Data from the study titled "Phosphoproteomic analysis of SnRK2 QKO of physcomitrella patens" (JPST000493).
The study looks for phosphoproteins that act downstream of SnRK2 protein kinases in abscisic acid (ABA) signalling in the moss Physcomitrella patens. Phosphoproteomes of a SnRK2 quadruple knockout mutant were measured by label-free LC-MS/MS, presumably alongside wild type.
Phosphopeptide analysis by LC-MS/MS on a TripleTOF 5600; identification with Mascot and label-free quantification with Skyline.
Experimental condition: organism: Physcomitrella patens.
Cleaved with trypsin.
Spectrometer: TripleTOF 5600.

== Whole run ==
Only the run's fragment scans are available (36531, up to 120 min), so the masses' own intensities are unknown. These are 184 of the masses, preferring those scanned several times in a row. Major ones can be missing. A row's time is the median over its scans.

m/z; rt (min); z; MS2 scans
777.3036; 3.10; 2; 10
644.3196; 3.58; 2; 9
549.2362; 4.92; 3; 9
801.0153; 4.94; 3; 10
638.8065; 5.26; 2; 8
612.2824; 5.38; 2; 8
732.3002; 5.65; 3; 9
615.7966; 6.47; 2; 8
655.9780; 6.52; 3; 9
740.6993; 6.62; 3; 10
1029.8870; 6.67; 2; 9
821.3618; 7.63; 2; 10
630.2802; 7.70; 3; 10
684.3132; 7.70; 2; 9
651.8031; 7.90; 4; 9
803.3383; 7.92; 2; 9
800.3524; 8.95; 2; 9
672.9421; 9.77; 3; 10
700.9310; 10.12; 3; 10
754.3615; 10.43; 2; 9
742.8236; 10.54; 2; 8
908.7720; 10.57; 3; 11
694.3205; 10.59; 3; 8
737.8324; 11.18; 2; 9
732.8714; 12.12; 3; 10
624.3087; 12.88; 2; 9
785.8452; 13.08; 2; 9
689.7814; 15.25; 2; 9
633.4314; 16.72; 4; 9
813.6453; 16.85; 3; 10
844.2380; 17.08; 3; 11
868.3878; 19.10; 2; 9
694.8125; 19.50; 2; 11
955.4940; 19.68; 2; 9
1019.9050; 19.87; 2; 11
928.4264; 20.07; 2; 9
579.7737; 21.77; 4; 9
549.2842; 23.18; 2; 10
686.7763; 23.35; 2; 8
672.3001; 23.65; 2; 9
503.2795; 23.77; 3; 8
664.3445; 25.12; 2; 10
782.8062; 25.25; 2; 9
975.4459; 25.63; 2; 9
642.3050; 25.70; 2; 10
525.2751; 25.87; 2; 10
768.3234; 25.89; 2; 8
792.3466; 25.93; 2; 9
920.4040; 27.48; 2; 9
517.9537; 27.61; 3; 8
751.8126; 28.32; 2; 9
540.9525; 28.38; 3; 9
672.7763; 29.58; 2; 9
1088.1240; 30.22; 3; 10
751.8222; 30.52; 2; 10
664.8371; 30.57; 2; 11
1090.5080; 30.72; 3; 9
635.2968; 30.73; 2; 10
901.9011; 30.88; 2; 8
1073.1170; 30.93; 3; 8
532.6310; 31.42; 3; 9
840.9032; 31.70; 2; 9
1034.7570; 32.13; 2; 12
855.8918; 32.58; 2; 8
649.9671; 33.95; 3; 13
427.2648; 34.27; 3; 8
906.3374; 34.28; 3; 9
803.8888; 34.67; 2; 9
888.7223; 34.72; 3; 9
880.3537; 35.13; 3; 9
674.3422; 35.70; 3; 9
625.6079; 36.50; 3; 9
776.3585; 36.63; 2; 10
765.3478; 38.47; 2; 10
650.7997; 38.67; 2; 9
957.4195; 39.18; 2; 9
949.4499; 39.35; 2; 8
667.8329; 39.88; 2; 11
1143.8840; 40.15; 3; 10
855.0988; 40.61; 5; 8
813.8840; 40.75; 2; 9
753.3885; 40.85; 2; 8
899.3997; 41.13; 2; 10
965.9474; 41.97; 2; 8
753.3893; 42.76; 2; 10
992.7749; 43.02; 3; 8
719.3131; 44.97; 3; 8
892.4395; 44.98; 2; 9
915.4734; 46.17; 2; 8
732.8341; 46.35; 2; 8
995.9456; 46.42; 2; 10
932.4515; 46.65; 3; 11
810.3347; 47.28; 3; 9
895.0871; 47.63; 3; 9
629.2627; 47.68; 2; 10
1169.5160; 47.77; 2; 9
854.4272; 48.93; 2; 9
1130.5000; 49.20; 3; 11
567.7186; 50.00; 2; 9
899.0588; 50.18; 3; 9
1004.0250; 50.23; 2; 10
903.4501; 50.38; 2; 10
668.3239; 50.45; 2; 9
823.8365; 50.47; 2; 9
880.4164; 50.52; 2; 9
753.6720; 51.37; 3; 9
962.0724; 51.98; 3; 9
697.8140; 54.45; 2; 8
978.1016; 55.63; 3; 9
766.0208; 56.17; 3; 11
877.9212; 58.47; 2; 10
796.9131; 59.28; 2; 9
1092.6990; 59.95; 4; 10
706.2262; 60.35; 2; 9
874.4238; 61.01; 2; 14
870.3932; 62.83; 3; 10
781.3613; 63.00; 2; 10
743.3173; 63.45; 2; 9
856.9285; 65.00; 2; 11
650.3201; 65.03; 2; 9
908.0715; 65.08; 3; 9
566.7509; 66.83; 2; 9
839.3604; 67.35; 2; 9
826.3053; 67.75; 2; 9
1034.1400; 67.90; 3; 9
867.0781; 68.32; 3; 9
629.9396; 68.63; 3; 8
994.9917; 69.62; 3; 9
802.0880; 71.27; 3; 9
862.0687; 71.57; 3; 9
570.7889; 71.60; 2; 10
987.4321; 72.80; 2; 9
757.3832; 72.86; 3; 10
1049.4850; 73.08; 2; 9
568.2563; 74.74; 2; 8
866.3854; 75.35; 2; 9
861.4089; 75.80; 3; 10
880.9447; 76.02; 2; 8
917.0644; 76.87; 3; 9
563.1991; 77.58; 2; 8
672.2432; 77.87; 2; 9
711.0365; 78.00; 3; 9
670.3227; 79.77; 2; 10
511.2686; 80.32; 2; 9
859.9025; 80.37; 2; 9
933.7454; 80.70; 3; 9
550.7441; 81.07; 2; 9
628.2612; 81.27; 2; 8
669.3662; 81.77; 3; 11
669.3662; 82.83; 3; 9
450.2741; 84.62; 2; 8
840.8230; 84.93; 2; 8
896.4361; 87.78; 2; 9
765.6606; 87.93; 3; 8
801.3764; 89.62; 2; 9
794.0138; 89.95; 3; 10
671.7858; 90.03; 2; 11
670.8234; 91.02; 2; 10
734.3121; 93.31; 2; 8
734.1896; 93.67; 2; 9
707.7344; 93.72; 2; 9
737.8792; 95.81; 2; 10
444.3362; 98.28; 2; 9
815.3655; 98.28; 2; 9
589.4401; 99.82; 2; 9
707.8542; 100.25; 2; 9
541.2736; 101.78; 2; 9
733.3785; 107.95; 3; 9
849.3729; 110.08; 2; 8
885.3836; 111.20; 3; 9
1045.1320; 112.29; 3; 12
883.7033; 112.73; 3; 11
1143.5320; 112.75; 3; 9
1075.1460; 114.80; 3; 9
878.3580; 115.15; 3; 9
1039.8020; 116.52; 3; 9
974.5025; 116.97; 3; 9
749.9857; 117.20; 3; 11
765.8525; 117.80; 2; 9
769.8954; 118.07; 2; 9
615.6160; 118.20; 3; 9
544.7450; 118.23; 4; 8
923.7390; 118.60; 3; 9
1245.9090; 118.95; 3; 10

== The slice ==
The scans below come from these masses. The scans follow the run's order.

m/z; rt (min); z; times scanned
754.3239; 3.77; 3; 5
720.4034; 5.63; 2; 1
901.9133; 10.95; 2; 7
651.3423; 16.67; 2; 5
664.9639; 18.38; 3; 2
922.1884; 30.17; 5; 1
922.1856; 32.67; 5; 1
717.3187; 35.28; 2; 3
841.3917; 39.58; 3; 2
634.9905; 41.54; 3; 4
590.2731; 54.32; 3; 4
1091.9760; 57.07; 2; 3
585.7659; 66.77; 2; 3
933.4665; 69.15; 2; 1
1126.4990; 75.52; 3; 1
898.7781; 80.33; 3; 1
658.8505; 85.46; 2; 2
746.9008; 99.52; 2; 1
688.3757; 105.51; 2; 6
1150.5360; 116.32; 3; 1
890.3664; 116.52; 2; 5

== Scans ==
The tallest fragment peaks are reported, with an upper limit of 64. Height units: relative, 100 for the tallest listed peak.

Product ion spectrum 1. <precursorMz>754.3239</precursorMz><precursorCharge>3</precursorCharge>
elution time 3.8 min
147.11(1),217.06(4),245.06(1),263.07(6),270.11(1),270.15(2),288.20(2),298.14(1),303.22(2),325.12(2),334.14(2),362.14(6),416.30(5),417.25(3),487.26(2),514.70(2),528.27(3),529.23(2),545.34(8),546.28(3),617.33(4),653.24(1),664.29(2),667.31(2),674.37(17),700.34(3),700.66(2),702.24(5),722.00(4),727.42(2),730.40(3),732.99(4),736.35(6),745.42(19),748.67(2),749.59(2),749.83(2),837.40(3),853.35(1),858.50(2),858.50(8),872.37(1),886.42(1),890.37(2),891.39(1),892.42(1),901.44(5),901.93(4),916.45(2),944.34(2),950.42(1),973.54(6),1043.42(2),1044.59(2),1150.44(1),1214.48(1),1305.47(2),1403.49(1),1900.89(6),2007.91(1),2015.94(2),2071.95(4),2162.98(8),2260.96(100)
Possible peptides:
1) M(ox)DVENREC(cam)S(ph)ADLAEELRK, 0.99
Annotated peaks: 147.11 -> y1; 245.06 -> b2-H2O; 263.07 -> b2; 303.22 -> y2; 334.14 -> a3; 362.14 -> b3; 416.30 -> y3; 545.34 -> y4; 653.24 -> b11-H3PO4²⁺; 674.37 -> y5; 702.24 -> b11²⁺; 727.42 -> y6-H2O; 732.99 -> precursor-CH4SO³⁺; 745.42 -> y6; 858.50 -> y7; 872.37 -> b7-H2O; 890.37 -> b7; 901.44 -> y15-H3PO4²⁺; 950.42 -> y15²⁺; 973.54 -> y8; 1044.59 -> y9; 1305.47 -> b11-H3PO4; 1403.49 -> b11; 1900.89 -> y16-H3PO4; 2015.94 -> y17-H3PO4; 2260.96 -> precursor

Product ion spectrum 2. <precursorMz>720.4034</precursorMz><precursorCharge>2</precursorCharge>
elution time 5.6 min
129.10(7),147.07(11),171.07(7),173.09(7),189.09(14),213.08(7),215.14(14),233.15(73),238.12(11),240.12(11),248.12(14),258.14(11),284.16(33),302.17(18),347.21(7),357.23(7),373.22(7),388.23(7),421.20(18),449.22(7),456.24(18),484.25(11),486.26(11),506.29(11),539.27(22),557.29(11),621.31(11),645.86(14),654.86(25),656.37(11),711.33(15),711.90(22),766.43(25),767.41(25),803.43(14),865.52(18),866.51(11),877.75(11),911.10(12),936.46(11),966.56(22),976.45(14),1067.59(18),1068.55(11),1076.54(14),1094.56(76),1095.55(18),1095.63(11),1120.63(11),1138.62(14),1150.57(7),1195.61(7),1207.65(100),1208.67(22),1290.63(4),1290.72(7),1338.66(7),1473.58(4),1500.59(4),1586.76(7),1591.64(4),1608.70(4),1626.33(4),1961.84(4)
Possible peptides:
1) STLATTVEKYITL, 0.99
Annotated peaks: 173.09 -> internal-AT; 189.09 -> b2; 215.14 -> y2-H2O; 233.15 -> y2; 258.14 -> internal-EK; 284.16 -> b3-H2O; 302.17 -> b3; 421.20 -> internal-EKY; 456.24 -> b5-H2O; 539.27 -> b10-NH3²⁺; 557.29 -> b6-H2O; 654.86 -> b12²⁺; 656.37 -> b7-H2O; 711.90 -> precursor-NH3²⁺; 766.43 -> y6; 803.43 -> b8; 865.52 -> y7; 966.56 -> y8; 1067.59 -> y9; 1094.56 -> b10; 1120.63 -> y10-H2O; 1138.62 -> y10; 1207.65 -> b11; 1290.72 -> b12-H2O

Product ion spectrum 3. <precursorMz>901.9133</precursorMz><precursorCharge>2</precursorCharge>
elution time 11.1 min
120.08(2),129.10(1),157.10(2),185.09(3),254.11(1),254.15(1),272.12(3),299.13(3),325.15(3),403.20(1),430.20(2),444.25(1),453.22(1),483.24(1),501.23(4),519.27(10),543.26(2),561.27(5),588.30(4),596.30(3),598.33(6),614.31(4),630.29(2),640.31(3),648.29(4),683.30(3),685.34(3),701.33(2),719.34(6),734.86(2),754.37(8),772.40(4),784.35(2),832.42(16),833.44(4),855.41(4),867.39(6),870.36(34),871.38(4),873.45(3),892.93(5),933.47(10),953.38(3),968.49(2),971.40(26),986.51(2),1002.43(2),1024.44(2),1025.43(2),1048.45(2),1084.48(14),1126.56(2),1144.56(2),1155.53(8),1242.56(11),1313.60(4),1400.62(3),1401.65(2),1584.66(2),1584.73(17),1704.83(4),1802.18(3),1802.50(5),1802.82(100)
Possible peptides:
1) AFPSSASAITPSS(ph)PTSSK, 0.85
2) AFPSSASAITPS(ph)SPTSSK, 0.10
These differ only in where the modification sits.
Annotated peaks (first sequence): 129.10 -> y1-H2O; 157.10 -> internal-PS-CO; 185.09 -> internal-PS; 254.11 -> internal-PSS-H2O; 272.12 -> internal-PSS; 403.20 -> b4; 430.20 -> internal-PSSAS; 519.27 -> y5; 543.26 -> b6-H2O; 561.27 -> b6; 588.30 -> y6-H3PO4; 630.29 -> b7-H2O; 648.29 -> b7; 701.33 -> b8-H2O; 719.34 -> b8; 784.35 -> y16-NH3²⁺; 832.42 -> b9; 870.36 -> y8; 933.47 -> b10; 953.38 -> y9-H2O; 971.40 -> y9; 986.51 -> y10-H3PO4; 1084.48 -> y10; 1144.56 -> y12-H3PO4; 1155.53 -> y11; 1242.56 -> y12; 1313.60 -> y13; 1400.62 -> y14; 1584.73 -> y16; 1802.82 -> precursor

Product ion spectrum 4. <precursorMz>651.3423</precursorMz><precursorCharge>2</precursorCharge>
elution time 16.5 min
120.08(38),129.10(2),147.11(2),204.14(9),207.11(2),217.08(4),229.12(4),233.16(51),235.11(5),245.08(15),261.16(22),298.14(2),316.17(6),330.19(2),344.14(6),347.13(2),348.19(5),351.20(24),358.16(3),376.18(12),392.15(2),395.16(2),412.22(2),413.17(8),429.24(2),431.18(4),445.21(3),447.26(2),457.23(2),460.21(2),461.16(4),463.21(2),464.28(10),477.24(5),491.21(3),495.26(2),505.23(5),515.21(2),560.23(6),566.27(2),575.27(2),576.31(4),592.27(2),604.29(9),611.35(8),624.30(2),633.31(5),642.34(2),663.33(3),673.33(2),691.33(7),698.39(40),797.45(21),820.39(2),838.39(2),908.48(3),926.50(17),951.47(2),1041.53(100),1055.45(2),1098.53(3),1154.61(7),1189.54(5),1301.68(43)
Possible peptides:
1) FLDEVSFLFGK, 0.99
Annotated peaks: 120.08 -> imm F; 129.10 -> y1-H2O; 147.11 -> y1; 204.14 -> y2; 207.11 -> internal-SF-CO; 217.08 -> internal-DE-CO; 229.12 -> internal-LD; 233.16 -> a2; 235.11 -> internal-SF; 245.08 -> internal-DE; 261.16 -> b2; 344.14 -> internal-DEV; 348.19 -> a3; 351.20 -> y3; 376.18 -> b3; 431.18 -> internal-DEVS; 447.26 -> y4-NH3; 457.23 -> internal-LDEV; 464.28 -> y4; 495.26 -> internal-SFLF; 505.23 -> b4; 604.29 -> b5; 611.35 -> y5; 642.34 -> precursor-H2O²⁺; 663.33 -> a6; 673.33 -> b6-H2O; 691.33 -> b6; 698.39 -> y6; 797.45 -> y7; 820.39 -> b7-H2O; 838.39 -> b7; 908.48 -> y8-H2O; 926.50 -> y8; 951.47 -> b8; 1041.53 -> y9; 1098.53 -> b9; 1154.61 -> y10; 1301.68 -> precursor

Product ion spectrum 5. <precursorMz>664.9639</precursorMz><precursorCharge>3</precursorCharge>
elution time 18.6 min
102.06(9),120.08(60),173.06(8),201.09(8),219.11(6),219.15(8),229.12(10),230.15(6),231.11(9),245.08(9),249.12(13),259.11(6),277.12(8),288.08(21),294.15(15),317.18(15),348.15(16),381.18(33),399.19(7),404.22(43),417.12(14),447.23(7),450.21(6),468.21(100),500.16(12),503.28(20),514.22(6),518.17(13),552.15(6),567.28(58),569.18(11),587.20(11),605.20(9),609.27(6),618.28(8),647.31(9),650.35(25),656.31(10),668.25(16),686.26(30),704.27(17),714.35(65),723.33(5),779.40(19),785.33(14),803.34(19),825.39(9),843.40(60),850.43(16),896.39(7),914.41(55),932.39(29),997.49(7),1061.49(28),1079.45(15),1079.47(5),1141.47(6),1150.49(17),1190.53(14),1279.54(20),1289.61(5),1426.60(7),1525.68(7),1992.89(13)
Possible peptides:
1) DGDETSVVEFAEFVSSM(ox)K, 0.99
Annotated peaks: 102.06 -> imm E; 120.08 -> imm F; 173.06 -> b2; 201.09 -> internal-AE; 219.11 -> internal-FA; 229.12 -> internal-VE; 230.15 -> y2-CH4SO; 245.08 -> internal-DE; 277.12 -> y2-NH3; 288.08 -> b3; 294.15 -> y2; 317.18 -> y3-CH4SO; 348.15 -> internal-EFA; 381.18 -> y3; 404.22 -> y4-CH4SO; 417.12 -> b4; 468.21 -> y4; 500.16 -> b5-H2O; 503.28 -> y5-CH4SO; 518.17 -> b5; 567.28 -> y5; 587.20 -> b6-H2O; 605.20 -> b6; 650.35 -> y6-CH4SO; 686.26 -> b7-H2O; 704.27 -> b7; 714.35 -> y6; 785.33 -> b8-H2O; 803.34 -> b8; 825.39 -> y7-H2O; 843.40 -> y7; 850.43 -> y8-CH4SO; 932.39 -> b9; 1061.49 -> y9; 1079.45 -> b10; 1150.49 -> b11; 1190.53 -> y10; 1279.54 -> b12; 1289.61 -> y11; 1426.60 -> b13; 1525.68 -> b14

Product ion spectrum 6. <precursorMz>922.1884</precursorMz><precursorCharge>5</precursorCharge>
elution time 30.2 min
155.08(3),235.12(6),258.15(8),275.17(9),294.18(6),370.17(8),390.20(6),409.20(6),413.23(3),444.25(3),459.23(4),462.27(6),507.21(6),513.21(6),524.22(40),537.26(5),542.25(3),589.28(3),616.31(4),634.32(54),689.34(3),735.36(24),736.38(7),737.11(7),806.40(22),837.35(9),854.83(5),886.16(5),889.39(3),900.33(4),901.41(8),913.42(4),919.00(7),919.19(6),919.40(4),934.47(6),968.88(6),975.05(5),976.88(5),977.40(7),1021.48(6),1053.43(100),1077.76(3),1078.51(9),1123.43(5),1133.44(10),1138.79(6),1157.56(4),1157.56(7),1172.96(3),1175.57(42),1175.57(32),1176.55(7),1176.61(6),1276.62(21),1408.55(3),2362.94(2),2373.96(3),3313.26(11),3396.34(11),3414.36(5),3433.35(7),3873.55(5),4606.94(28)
Possible peptides:
1) RHDDPTDTDPHYDEEEYEESPHASS(ph)PLTTPGSQATPFDQK, 0.40
2) RHDDPTDTDPHYDEEEYEES(ph)PHASSPLTTPGSQATPFDQK, 0.35
3) RHDDPTDTDPHYDEEEYEESPHAS(ph)SPLTTPGSQATPFDQK, 0.10
These differ only in where the modification sits.
Annotated peaks (first sequence): 155.08 -> internal-PG; 258.15 -> y2-NH3; 275.17 -> y2; 370.17 -> internal-PGSQ; 390.20 -> y3; 409.20 -> b3; 459.23 -> y8-NH3²⁺; 513.21 -> internal-DPHY; 524.22 -> b4; 537.26 -> y4; 616.31 -> y5-H2O; 634.32 -> y5; 689.34 -> y13²⁺; 735.36 -> y6; 806.40 -> y7; 837.35 -> b7; 934.47 -> y8; 976.88 -> b16²⁺; 1053.43 -> b9; 1078.51 -> y10; 1133.44 -> b10-NH3; 1157.56 -> y11-H2O; 1175.57 -> y11; 1276.62 -> y12; 3313.26 -> b28-H2O; 3414.36 -> b29-H2O

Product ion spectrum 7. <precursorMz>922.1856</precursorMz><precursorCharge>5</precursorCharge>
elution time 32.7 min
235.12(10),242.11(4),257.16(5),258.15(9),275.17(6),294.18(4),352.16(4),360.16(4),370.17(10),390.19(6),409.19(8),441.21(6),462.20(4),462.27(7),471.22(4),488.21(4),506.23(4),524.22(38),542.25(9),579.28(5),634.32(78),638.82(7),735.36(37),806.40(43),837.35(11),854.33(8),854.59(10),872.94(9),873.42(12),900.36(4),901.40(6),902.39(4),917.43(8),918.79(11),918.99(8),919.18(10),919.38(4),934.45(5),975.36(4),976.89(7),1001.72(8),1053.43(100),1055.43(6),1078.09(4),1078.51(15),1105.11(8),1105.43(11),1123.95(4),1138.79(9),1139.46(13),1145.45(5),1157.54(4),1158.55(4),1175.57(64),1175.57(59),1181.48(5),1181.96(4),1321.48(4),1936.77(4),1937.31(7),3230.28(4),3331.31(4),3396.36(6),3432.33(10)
Possible peptides:
1) RHDDPTDTDPHYDEEEYEES(ph)PHASSPLTTPGSQATPFDQK, 0.35
2) RHDDPTDTDPHYDEEEYEESPHASS(ph)PLTTPGSQATPFDQK, 0.30
3) RHDDPTDTDPHYDEEEYEESPHAS(ph)SPLTTPGSQATPFDQK, 0.10
4) RHDDPTDTDPHYDEEEY(ph)EESPHASSPLTTPGSQATPFDQK, 0.05
These differ only in where the modification sits.
Annotated peaks (first sequence): 235.12 -> internal-PH; 242.11 -> internal-PGS; 257.16 -> y2-H2O; 258.15 -> y2-NH3; 275.17 -> y2; 370.17 -> internal-PGSQ; 390.19 -> y3; 409.19 -> b3; 441.21 -> internal-PGSQA; 488.21 -> internal-PFDQ; 524.22 -> b4; 542.25 -> internal-PGSQAT; 579.28 -> y11-H2O²⁺; 634.32 -> y5; 638.82 -> y12²⁺; 735.36 -> y6; 806.40 -> y7; 837.35 -> b7; 872.94 -> y17-NH3²⁺; 917.43 -> y8-NH3; 918.79 -> precursor-NH3⁵⁺; 918.99 -> precursor-NH3⁵⁺ isotope; 934.45 -> y8; 976.89 -> b16²⁺; 1053.43 -> b9; 1078.51 -> y10; 1157.54 -> y11-H2O; 1158.55 -> y11-NH3; 1175.57 -> y11; 1936.77 -> b34²⁺; 3230.28 -> b27; 3331.31 -> b28; 3432.33 -> b29

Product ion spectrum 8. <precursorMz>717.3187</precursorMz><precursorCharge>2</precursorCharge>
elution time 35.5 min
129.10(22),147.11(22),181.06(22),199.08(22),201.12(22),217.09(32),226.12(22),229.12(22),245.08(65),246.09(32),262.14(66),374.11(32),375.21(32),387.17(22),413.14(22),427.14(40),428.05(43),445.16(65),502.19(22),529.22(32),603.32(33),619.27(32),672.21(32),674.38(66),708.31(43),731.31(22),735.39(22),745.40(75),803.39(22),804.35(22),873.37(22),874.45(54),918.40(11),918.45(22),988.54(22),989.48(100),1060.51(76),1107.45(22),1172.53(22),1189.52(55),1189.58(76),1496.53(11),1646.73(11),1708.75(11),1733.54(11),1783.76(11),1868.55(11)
Possible peptides:
1) DEEADEAADLLDK, 0.99
Annotated peaks: 147.11 -> y1; 245.08 -> b2; 262.14 -> y2; 427.14 -> b4-H2O; 445.16 -> b4; 603.32 -> y5; 674.38 -> y6; 708.31 -> precursor-H2O²⁺; 745.40 -> y7; 874.45 -> y8; 989.48 -> y9; 1060.51 -> y10; 1172.53 -> y11-NH3; 1189.58 -> y11

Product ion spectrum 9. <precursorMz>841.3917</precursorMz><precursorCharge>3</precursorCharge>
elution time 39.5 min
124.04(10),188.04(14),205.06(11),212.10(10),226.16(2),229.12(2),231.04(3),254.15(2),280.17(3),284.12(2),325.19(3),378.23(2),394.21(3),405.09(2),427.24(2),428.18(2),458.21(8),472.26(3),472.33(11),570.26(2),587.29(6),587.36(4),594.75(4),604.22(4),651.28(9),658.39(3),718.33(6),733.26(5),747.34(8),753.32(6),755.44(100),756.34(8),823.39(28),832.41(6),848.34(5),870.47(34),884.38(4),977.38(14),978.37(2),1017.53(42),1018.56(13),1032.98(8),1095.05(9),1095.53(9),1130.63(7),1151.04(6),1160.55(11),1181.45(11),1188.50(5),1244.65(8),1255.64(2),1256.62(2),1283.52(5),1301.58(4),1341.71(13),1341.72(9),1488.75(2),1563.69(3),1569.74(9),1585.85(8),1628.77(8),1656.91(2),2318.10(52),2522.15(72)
Possible peptides:
1) GM(ox)PGVC(gsh)APFPNIFDPADLLAR, 0.85
Annotated peaks: 205.06 -> b2; 229.12 -> internal-DL; 254.15 -> internal-PGV; 284.12 -> internal-DPA; 325.19 -> internal-PNI; 378.23 -> y7²⁺; 394.21 -> b5-CH4SO; 458.21 -> b5; 472.26 -> internal-FPNI; 472.33 -> y4; 587.36 -> y5; 658.39 -> y6; 733.26 -> internal-PGVC(gsh)A; 755.44 -> y7; 870.47 -> y8; 1017.53 -> y9; 1032.98 -> y16²⁺; 1130.63 -> y10; 1151.04 -> y19-NH3²⁺; 1181.45 -> b9; 1244.65 -> y11; 1341.72 -> y12; 1585.85 -> y14; 2318.10 -> y19; 2522.15 -> precursor

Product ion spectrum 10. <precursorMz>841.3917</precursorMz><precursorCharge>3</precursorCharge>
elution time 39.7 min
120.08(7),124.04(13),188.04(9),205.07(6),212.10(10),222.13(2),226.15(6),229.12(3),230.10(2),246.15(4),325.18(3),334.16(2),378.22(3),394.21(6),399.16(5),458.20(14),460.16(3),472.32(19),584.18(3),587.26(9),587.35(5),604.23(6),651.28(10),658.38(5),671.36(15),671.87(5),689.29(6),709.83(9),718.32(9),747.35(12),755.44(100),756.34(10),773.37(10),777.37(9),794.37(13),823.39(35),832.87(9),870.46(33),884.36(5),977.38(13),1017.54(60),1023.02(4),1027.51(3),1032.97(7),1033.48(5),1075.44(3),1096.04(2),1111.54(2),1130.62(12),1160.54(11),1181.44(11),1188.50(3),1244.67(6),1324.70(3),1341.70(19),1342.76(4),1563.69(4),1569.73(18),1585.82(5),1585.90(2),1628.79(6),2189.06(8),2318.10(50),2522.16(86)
Same precursor as scan 9 and at about the same time. Shared peaks include that scan's y8, y9, y10, y11, y12, y14, y16²⁺ and y19.
Possible peptides:
1) GM(ox)PGVC(gsh)APFPNIFDPADLLAR, 0.85
Annotated peaks: 120.08 -> imm F; 205.07 -> b2; 378.22 -> y7²⁺; 458.20 -> b5; 472.32 -> y4; 587.35 -> y5; 658.38 -> y6; 671.36 -> y12²⁺; 755.44 -> y7; 773.37 -> y19³⁺; 870.46 -> y8; 1017.54 -> y9; 1032.97 -> y16²⁺; 1130.62 -> y10; 1181.44 -> b9; 1244.67 -> y11; 1324.70 -> y12-NH3; 1341.70 -> y12; 1585.82 -> y14; 2318.10 -> y19

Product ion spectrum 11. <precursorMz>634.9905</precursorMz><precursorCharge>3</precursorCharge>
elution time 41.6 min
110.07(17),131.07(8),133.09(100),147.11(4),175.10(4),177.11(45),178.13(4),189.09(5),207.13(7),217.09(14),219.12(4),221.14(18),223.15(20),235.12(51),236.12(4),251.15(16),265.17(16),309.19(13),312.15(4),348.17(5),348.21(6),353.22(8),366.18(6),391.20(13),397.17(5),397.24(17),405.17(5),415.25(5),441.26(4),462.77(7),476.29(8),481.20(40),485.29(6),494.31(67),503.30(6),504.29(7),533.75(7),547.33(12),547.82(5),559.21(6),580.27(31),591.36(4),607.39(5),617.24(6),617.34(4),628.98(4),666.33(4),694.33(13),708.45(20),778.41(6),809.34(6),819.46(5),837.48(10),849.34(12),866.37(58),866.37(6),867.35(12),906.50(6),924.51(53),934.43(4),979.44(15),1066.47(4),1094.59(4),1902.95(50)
Possible peptides:
1) HLDDVNDGLSETLPHLK, 0.99
Annotated peaks: 110.07 -> imm H; 207.13 -> internal-PH-CO; 223.15 -> a2; 235.12 -> internal-PH; 251.15 -> b2; 348.17 -> b3-H2O; 405.17 -> b7²⁺; 462.77 -> y8²⁺; 481.20 -> b4; 494.31 -> y4; 533.75 -> b10²⁺; 547.82 -> y10²⁺; 580.27 -> b5; 607.39 -> y5; 628.98 -> precursor-H2O³⁺; 694.33 -> b6; 708.45 -> y6; 809.34 -> b7; 837.48 -> y7; 849.34 -> b8-NH3; 866.37 -> b8; 906.50 -> y8-H2O; 924.51 -> y8; 979.44 -> b9; 1066.47 -> b10; 1902.95 -> precursor

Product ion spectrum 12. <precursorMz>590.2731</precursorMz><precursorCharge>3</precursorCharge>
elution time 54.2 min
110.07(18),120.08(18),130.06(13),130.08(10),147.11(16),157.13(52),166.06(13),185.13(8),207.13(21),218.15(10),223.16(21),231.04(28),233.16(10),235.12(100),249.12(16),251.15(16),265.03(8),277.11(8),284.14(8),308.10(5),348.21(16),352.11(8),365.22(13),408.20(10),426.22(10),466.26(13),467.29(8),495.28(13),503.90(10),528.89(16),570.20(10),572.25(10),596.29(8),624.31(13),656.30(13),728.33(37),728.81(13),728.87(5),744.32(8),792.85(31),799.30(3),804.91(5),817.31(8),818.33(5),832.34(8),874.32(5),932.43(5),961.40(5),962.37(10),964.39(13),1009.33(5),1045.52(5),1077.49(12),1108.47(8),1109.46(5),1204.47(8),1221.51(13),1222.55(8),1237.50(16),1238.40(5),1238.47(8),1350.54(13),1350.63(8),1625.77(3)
Possible peptides: none found

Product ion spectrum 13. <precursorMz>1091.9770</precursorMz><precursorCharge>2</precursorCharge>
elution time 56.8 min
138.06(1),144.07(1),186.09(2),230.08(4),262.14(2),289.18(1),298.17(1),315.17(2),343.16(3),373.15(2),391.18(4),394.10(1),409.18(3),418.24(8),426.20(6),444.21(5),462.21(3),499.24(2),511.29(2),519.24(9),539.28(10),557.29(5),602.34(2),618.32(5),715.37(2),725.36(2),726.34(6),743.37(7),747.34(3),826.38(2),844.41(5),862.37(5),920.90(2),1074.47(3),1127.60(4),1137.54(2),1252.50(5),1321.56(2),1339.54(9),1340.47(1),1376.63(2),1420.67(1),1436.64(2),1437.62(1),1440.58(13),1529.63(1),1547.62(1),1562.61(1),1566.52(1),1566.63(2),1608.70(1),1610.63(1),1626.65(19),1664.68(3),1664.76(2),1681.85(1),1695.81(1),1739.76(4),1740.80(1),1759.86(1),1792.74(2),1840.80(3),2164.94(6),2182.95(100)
Possible peptides:
1) DNLTLWTSDM(ox)QDEVGAEDK, 0.99
Annotated peaks: 230.08 -> b2; 262.14 -> y2; 315.17 -> a3; 343.16 -> b3; 391.18 -> y3; 426.20 -> b4-H2O; 444.21 -> b4; 462.21 -> y4; 519.24 -> y5; 539.28 -> b5-H2O; 557.29 -> b5; 618.32 -> y6; 715.37 -> a6; 725.36 -> b6-H2O; 726.34 -> b6-NH3; 743.37 -> b6; 747.34 -> y7; 844.41 -> b7; 862.37 -> y8; 920.90 -> y16²⁺; 1252.50 -> y11; 1321.56 -> b11; 1339.54 -> y12; 1440.58 -> y13; 1547.62 -> b13-H2O; 1626.65 -> y14; 1664.68 -> b14; 1739.76 -> y15; 1792.74 -> b16; 1840.80 -> y16; 2182.95 -> precursor

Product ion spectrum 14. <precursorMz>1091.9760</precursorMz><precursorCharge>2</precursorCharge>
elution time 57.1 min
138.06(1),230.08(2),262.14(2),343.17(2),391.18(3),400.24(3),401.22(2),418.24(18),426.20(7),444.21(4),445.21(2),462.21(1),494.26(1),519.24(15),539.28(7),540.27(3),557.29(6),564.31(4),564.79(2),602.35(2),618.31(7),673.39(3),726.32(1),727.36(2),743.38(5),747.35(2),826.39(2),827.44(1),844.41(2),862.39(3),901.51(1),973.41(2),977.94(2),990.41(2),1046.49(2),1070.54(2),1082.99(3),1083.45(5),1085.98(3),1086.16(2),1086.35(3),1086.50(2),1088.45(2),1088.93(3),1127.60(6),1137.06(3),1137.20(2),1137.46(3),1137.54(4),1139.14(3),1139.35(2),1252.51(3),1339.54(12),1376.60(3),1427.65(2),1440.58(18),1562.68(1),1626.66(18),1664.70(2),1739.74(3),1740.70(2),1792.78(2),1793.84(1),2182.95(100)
The same precursor as scan 13 and at about the same time. Recurring here: that scan's y6, y7, y8, y11, y12, y13, y14 and y15.
Possible peptides:
1) DNLTLWTSDM(ox)QDEVGAEDK, 0.99
Annotated peaks: 230.08 -> b2; 262.14 -> y2; 343.17 -> b3; 391.18 -> y3; 426.20 -> b4-H2O; 444.21 -> b4; 462.21 -> y4; 519.24 -> y5; 539.28 -> b5-H2O; 540.27 -> b5-NH3; 557.29 -> b5; 618.31 -> y6; 743.38 -> b6; 747.35 -> y7; 826.39 -> b7-H2O; 844.41 -> b7; 862.39 -> y8; 973.41 -> y9-NH3; 1046.49 -> b9; 1082.99 -> precursor-H2O²⁺; 1083.45 -> precursor-NH3²⁺; 1137.46 -> y10; 1252.51 -> y11; 1339.54 -> y12; 1440.58 -> y13; 1626.66 -> y14; 1664.70 -> b14; 1739.74 -> y15; 1792.78 -> b16; 2182.95 -> precursor

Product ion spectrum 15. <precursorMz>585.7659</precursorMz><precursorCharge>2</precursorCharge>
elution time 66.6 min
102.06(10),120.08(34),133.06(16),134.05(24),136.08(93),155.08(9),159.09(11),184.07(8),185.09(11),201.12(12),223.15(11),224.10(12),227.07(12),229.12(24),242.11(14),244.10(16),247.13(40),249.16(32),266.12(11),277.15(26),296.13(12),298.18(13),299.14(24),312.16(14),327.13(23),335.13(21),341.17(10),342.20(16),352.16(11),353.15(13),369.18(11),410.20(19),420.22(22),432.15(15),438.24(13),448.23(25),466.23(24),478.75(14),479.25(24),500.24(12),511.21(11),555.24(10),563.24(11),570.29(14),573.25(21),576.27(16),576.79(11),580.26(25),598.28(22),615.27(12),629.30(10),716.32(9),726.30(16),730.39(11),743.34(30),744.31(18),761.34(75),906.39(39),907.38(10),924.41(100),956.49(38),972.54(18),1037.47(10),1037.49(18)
Possible peptides:
1) DQGPSLYYLD, 0.90
Annotated peaks: 134.05 -> y1; 136.08 -> imm Y; 155.08 -> internal-GP; 201.12 -> internal-SL; 224.10 -> internal-GPS-H2O; 229.12 -> y2-H2O; 242.11 -> internal-GPS; 244.10 -> b2; 247.13 -> y2; 249.16 -> internal-LY-CO; 277.15 -> internal-LY; 298.18 -> internal-PSL; 410.20 -> y3; 555.24 -> y4-H2O; 573.25 -> y4; 598.28 -> b6; 743.34 -> b7-H2O; 744.31 -> b7-NH3; 761.34 -> b7; 906.39 -> b8-H2O; 907.38 -> b8-NH3; 924.41 -> b8; 1037.49 -> b9

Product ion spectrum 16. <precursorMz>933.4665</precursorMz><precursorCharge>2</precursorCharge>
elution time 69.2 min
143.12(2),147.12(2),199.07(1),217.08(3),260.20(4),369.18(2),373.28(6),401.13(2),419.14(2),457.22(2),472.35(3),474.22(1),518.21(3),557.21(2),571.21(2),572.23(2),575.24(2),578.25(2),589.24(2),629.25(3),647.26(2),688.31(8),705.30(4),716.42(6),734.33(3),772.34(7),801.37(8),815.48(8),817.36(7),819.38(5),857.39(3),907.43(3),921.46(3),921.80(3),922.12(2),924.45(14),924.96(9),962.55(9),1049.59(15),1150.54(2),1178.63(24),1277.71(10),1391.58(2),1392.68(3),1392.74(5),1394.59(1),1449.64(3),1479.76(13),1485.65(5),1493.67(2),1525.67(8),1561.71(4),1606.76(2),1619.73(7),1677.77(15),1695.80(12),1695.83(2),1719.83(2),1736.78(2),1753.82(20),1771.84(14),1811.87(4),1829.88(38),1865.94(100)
Possible peptides:
1) GISESDVESFVDEVLLK, 0.90
Annotated peaks: 147.12 -> y1; 260.20 -> y2; 369.18 -> b4-H2O; 373.28 -> y3; 419.14 -> internal-SESD; 472.35 -> y4; 474.22 -> b5; 589.24 -> b6; 688.31 -> b7; 716.42 -> y6; 815.48 -> y7; 817.36 -> b8; 924.96 -> precursor-NH3²⁺; 962.55 -> y8; 1049.59 -> y9; 1150.54 -> b11; 1178.63 -> y10; 1277.71 -> y11; 1392.74 -> y12; 1394.59 -> b13; 1479.76 -> y13; 1493.67 -> b14; 1606.76 -> b15; 1695.83 -> y15; 1719.83 -> b16; 1865.94 -> precursor

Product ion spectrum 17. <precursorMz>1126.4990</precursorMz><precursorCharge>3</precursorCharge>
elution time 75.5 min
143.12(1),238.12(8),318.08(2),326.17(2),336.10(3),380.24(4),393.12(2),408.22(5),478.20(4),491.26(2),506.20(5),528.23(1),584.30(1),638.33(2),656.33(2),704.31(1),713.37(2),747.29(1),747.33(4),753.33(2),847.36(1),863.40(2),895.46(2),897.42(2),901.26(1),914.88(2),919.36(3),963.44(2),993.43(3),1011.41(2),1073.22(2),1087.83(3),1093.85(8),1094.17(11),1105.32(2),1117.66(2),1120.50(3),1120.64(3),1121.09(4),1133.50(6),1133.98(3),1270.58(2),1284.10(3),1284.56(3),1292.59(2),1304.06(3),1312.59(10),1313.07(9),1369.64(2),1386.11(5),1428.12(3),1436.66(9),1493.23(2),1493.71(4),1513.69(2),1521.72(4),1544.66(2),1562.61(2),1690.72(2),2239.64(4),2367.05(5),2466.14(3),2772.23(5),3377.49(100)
Possible peptides:
1) S(ph)PAGITFGTVTPEVLHQQQEEEGDEGEQER, 0.90
Annotated peaks: 238.12 -> b3-H3PO4; 318.08 -> b3-H2O; 326.17 -> internal-PEV; 336.10 -> b3; 393.12 -> b4; 408.22 -> b5-H3PO4; 506.20 -> b5; 656.33 -> b7-H3PO4; 713.37 -> b8-H3PO4; 747.33 -> y6; 919.36 -> y8; 993.43 -> b10-H2O; 1093.85 -> precursor-H3PO4³⁺; 1120.50 -> precursor-H2O³⁺; 1133.50 -> y19²⁺; 1284.10 -> y22²⁺; 1304.06 -> y23-NH3²⁺; 1312.59 -> y23²⁺; 1386.11 -> y24²⁺; 1428.12 -> y25-NH3²⁺; 1436.66 -> y25²⁺; 1493.23 -> y26²⁺; 1521.72 -> y27²⁺; 1562.61 -> y13; 1690.72 -> y14; 2367.05 -> y20; 2466.14 -> y21; 3377.49 -> precursor

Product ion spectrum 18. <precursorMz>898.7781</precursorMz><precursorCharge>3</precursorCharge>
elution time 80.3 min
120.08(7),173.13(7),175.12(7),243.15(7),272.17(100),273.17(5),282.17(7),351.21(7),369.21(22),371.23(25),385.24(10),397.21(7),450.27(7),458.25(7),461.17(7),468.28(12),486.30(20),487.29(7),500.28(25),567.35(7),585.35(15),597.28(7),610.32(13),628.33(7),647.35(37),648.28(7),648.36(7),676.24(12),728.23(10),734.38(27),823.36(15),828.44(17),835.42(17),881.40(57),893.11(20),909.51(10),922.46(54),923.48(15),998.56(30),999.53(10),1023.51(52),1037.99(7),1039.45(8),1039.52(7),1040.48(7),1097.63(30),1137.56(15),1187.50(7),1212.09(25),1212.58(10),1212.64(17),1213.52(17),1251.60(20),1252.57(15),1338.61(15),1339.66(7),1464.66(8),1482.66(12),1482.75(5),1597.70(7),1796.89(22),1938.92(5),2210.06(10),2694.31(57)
Possible peptides:
1) TVVSVVNEVAVDGSSNNTSTSFEVPR, 0.99
Annotated peaks: 120.08 -> imm F; 175.12 -> y1; 272.17 -> y2; 369.21 -> b4-H2O; 371.23 -> y3; 385.24 -> internal-VVSV; 468.28 -> b5-H2O; 486.30 -> b5; 500.28 -> y4; 567.35 -> b6-H2O; 647.35 -> y5; 734.38 -> y6; 828.44 -> b8; 835.42 -> y7; 893.11 -> precursor-NH3³⁺; 909.51 -> b9-H2O; 922.46 -> y8; 998.56 -> b10; 1023.51 -> y9; 1097.63 -> b11; 1137.56 -> y10; 1212.64 -> b12; 1251.60 -> y11; 1338.61 -> y12; 1339.66 -> b14-NH3; 1464.66 -> y14-H2O; 1482.66 -> y14; 1597.70 -> y15; 2694.31 -> precursor

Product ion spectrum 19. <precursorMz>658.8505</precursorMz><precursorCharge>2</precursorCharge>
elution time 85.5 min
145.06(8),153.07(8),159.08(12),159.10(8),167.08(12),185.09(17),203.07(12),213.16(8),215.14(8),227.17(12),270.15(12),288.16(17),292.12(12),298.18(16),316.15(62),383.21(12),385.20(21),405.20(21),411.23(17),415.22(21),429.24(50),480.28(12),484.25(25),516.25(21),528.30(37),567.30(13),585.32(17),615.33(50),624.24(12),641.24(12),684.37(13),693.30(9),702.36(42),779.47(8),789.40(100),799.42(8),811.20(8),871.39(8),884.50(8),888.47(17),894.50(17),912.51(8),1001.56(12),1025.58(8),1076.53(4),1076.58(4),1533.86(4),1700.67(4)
Possible peptides:
1) DLSIVPLTSEDK, 0.55
Annotated peaks: 316.15 -> b3; 411.23 -> b4-H2O; 429.24 -> b4; 528.30 -> b5; 789.40 -> y7; 888.47 -> y8; 1001.56 -> y9

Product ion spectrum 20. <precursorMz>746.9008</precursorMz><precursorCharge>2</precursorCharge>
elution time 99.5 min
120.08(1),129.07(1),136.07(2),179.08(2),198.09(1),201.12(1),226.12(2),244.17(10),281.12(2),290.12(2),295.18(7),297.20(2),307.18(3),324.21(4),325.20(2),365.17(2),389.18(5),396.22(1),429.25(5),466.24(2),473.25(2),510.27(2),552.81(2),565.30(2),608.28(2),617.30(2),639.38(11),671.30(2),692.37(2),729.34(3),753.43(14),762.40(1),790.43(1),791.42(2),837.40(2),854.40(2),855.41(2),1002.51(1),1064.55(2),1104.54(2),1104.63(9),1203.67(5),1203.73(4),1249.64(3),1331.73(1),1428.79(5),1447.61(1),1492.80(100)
Possible peptides:
1) FIPPAIHNSSANPK, 0.60
Annotated peaks: 120.08 -> imm F; 244.17 -> y2; 429.25 -> y4; 639.38 -> b6; 854.40 -> y8; 1064.55 -> b10; 1249.64 -> b12

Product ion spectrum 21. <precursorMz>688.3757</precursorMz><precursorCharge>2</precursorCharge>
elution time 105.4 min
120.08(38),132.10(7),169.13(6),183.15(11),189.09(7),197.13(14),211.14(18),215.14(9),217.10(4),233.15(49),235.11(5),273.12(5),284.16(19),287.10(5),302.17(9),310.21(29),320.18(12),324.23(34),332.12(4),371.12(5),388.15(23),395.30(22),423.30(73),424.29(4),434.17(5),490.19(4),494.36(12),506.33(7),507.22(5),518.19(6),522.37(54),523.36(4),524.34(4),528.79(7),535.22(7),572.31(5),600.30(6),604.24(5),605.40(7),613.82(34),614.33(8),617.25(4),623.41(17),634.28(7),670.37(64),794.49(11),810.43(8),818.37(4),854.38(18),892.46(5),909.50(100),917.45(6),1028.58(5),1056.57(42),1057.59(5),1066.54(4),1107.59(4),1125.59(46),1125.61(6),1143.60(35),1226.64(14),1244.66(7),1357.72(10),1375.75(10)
Possible peptides:
1) VPIIVTGNDFSTL, 0.85
2) VPLIVTGNDFSTL, 0.10
These differ only by I and L, which have the same mass.
Annotated peaks (first sequence): 120.08 -> imm F; 132.10 -> y1; 169.13 -> a2; 183.15 -> internal-PI-CO; 197.13 -> b2; 211.14 -> internal-PI; 215.14 -> y2-H2O; 233.15 -> y2; 235.11 -> internal-FS; 273.12 -> internal-TGN; 287.10 -> internal-GND; 302.17 -> y3-H2O; 310.21 -> b3; 320.18 -> y3; 324.23 -> internal-PII; 388.15 -> internal-TGND; 395.30 -> a4; 423.30 -> b4; 522.37 -> b5; 524.34 -> internal-PIIVT; 605.40 -> b6-H2O; 623.41 -> b6; 794.49 -> b8; 854.38 -> y8; 909.50 -> b9; 1028.58 -> a10; 1056.57 -> b10; 1066.54 -> y10; 1125.59 -> b11-H2O; 1143.60 -> b11; 1226.64 -> b12-H2O; 1244.66 -> b12; 1375.75 -> precursor

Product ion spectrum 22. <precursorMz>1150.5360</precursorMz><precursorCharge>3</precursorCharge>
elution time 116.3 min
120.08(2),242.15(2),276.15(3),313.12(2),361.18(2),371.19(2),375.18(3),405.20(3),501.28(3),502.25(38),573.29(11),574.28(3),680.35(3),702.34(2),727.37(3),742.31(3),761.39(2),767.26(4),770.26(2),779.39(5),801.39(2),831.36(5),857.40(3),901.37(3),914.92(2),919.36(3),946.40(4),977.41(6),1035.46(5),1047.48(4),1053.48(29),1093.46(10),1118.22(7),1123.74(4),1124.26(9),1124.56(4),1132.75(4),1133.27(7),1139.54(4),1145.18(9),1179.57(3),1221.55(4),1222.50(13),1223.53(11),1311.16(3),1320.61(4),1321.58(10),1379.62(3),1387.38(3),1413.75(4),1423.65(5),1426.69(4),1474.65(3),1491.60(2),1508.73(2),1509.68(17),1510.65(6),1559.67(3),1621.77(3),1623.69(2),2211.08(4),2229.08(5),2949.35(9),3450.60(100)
Possible peptides:
1) EGLASIHAPINS(ph)QLSTELSTVEFDEQAPEEK, 0.40
2) EGLASIHAPINSQLS(ph)TELSTVEFDEQAPEEK, 0.25
3) EGLASIHAPINSQLST(ph)ELSTVEFDEQAPEEK, 0.10
4) EGLAS(ph)IHAPINSQLSTELSTVEFDEQAPEEK, 0.05
These differ only in where the modification sits.
Annotated peaks (first sequence): 120.08 -> imm F; 242.15 -> internal-GLA; 371.19 -> b4; 405.20 -> y3; 502.25 -> y4; 573.29 -> y5; 761.39 -> b8-H2O; 779.39 -> b8; 914.92 -> b17²⁺; 1179.57 -> b22²⁺; 1221.55 -> y10; 1222.50 -> y21-NH3²⁺; 1320.61 -> y11; 1413.75 -> b14-H3PO4; 1621.77 -> y14; 2211.08 -> b21-H2O; 2229.08 -> b21

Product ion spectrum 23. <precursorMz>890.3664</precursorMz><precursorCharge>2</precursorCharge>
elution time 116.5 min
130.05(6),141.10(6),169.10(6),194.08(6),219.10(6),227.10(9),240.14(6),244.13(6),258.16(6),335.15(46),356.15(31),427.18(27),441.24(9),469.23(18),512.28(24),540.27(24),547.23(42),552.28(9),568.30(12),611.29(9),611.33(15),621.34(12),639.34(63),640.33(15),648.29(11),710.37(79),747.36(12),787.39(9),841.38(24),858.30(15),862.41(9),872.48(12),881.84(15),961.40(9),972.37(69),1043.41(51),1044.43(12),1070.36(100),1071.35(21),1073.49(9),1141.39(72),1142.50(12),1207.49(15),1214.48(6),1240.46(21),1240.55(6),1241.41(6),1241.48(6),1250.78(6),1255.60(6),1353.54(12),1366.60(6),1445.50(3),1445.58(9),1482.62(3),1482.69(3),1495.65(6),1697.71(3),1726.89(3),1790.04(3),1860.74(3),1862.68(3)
Possible peptides:
1) APEELVAPDSGS(ph)PDC(cam)R, 0.70
2) APEELVAPDS(ph)GSPDC(cam)R, 0.20
These differ only in where the modification sits.
Annotated peaks (first sequence): 141.10 -> a2; 227.10 -> internal-PE; 335.15 -> y2; 427.18 -> b4; 469.23 -> internal-PEEL; 540.27 -> b5; 547.23 -> y4; 611.33 -> a6; 639.34 -> b6; 710.37 -> b7; 841.38 -> precursor-H3PO4²⁺; 881.84 -> precursor-NH3²⁺; 972.37 -> y9-H3PO4; 1043.41 -> y10-H3PO4; 1070.36 -> y9; 1141.39 -> y10; 1142.50 -> y11-H3PO4; 1240.46 -> y11; 1353.54 -> y12; 1445.58 -> b14

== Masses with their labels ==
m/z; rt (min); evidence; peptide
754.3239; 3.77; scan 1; M(ox)DVENREC(cam)S(ph)ADLAEELRK
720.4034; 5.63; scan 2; STLATTVEKYITL
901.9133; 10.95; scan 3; AFPSSASAITPSS(ph)PTSSK (site uncertain)
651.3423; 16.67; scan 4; FLDEVSFLFGK
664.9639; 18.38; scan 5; DGDETSVVEFAEFVSSM(ox)K
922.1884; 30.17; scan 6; RHDDPTDTDPHYDEEEYEESPHASS(ph)PLTTPGSQATPFDQK (site uncertain)
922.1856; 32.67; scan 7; RHDDPTDTDPHYDEEEYEES(ph)PHASSPLTTPGSQATPFDQK (site uncertain)
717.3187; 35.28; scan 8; DEEADEAADLLDK
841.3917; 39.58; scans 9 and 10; GM(ox)PGVC(gsh)APFPNIFDPADLLAR
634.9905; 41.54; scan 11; HLDDVNDGLSETLPHLK
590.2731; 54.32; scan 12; not assigned
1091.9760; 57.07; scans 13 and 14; DNLTLWTSDM(ox)QDEVGAEDK
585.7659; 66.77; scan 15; DQGPSLYYLD
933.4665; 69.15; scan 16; GISESDVESFVDEVLLK
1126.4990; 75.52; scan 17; S(ph)PAGITFGTVTPEVLHQQQEEEGDEGEQER
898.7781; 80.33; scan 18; TVVSVVNEVAVDGSSNNTSTSFEVPR
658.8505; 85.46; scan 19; DLSIVPLTSEDK (uncertain)
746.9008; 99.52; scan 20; FIPPAIHNSSANPK (uncertain)
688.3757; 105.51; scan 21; VPIIVTGNDFSTL
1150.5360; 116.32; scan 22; EGLASIHAPINS(ph)QLSTELSTVEFDEQAPEEK (site uncertain)
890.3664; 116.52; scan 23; APEELVAPDSGS(ph)PDC(cam)R (site uncertain)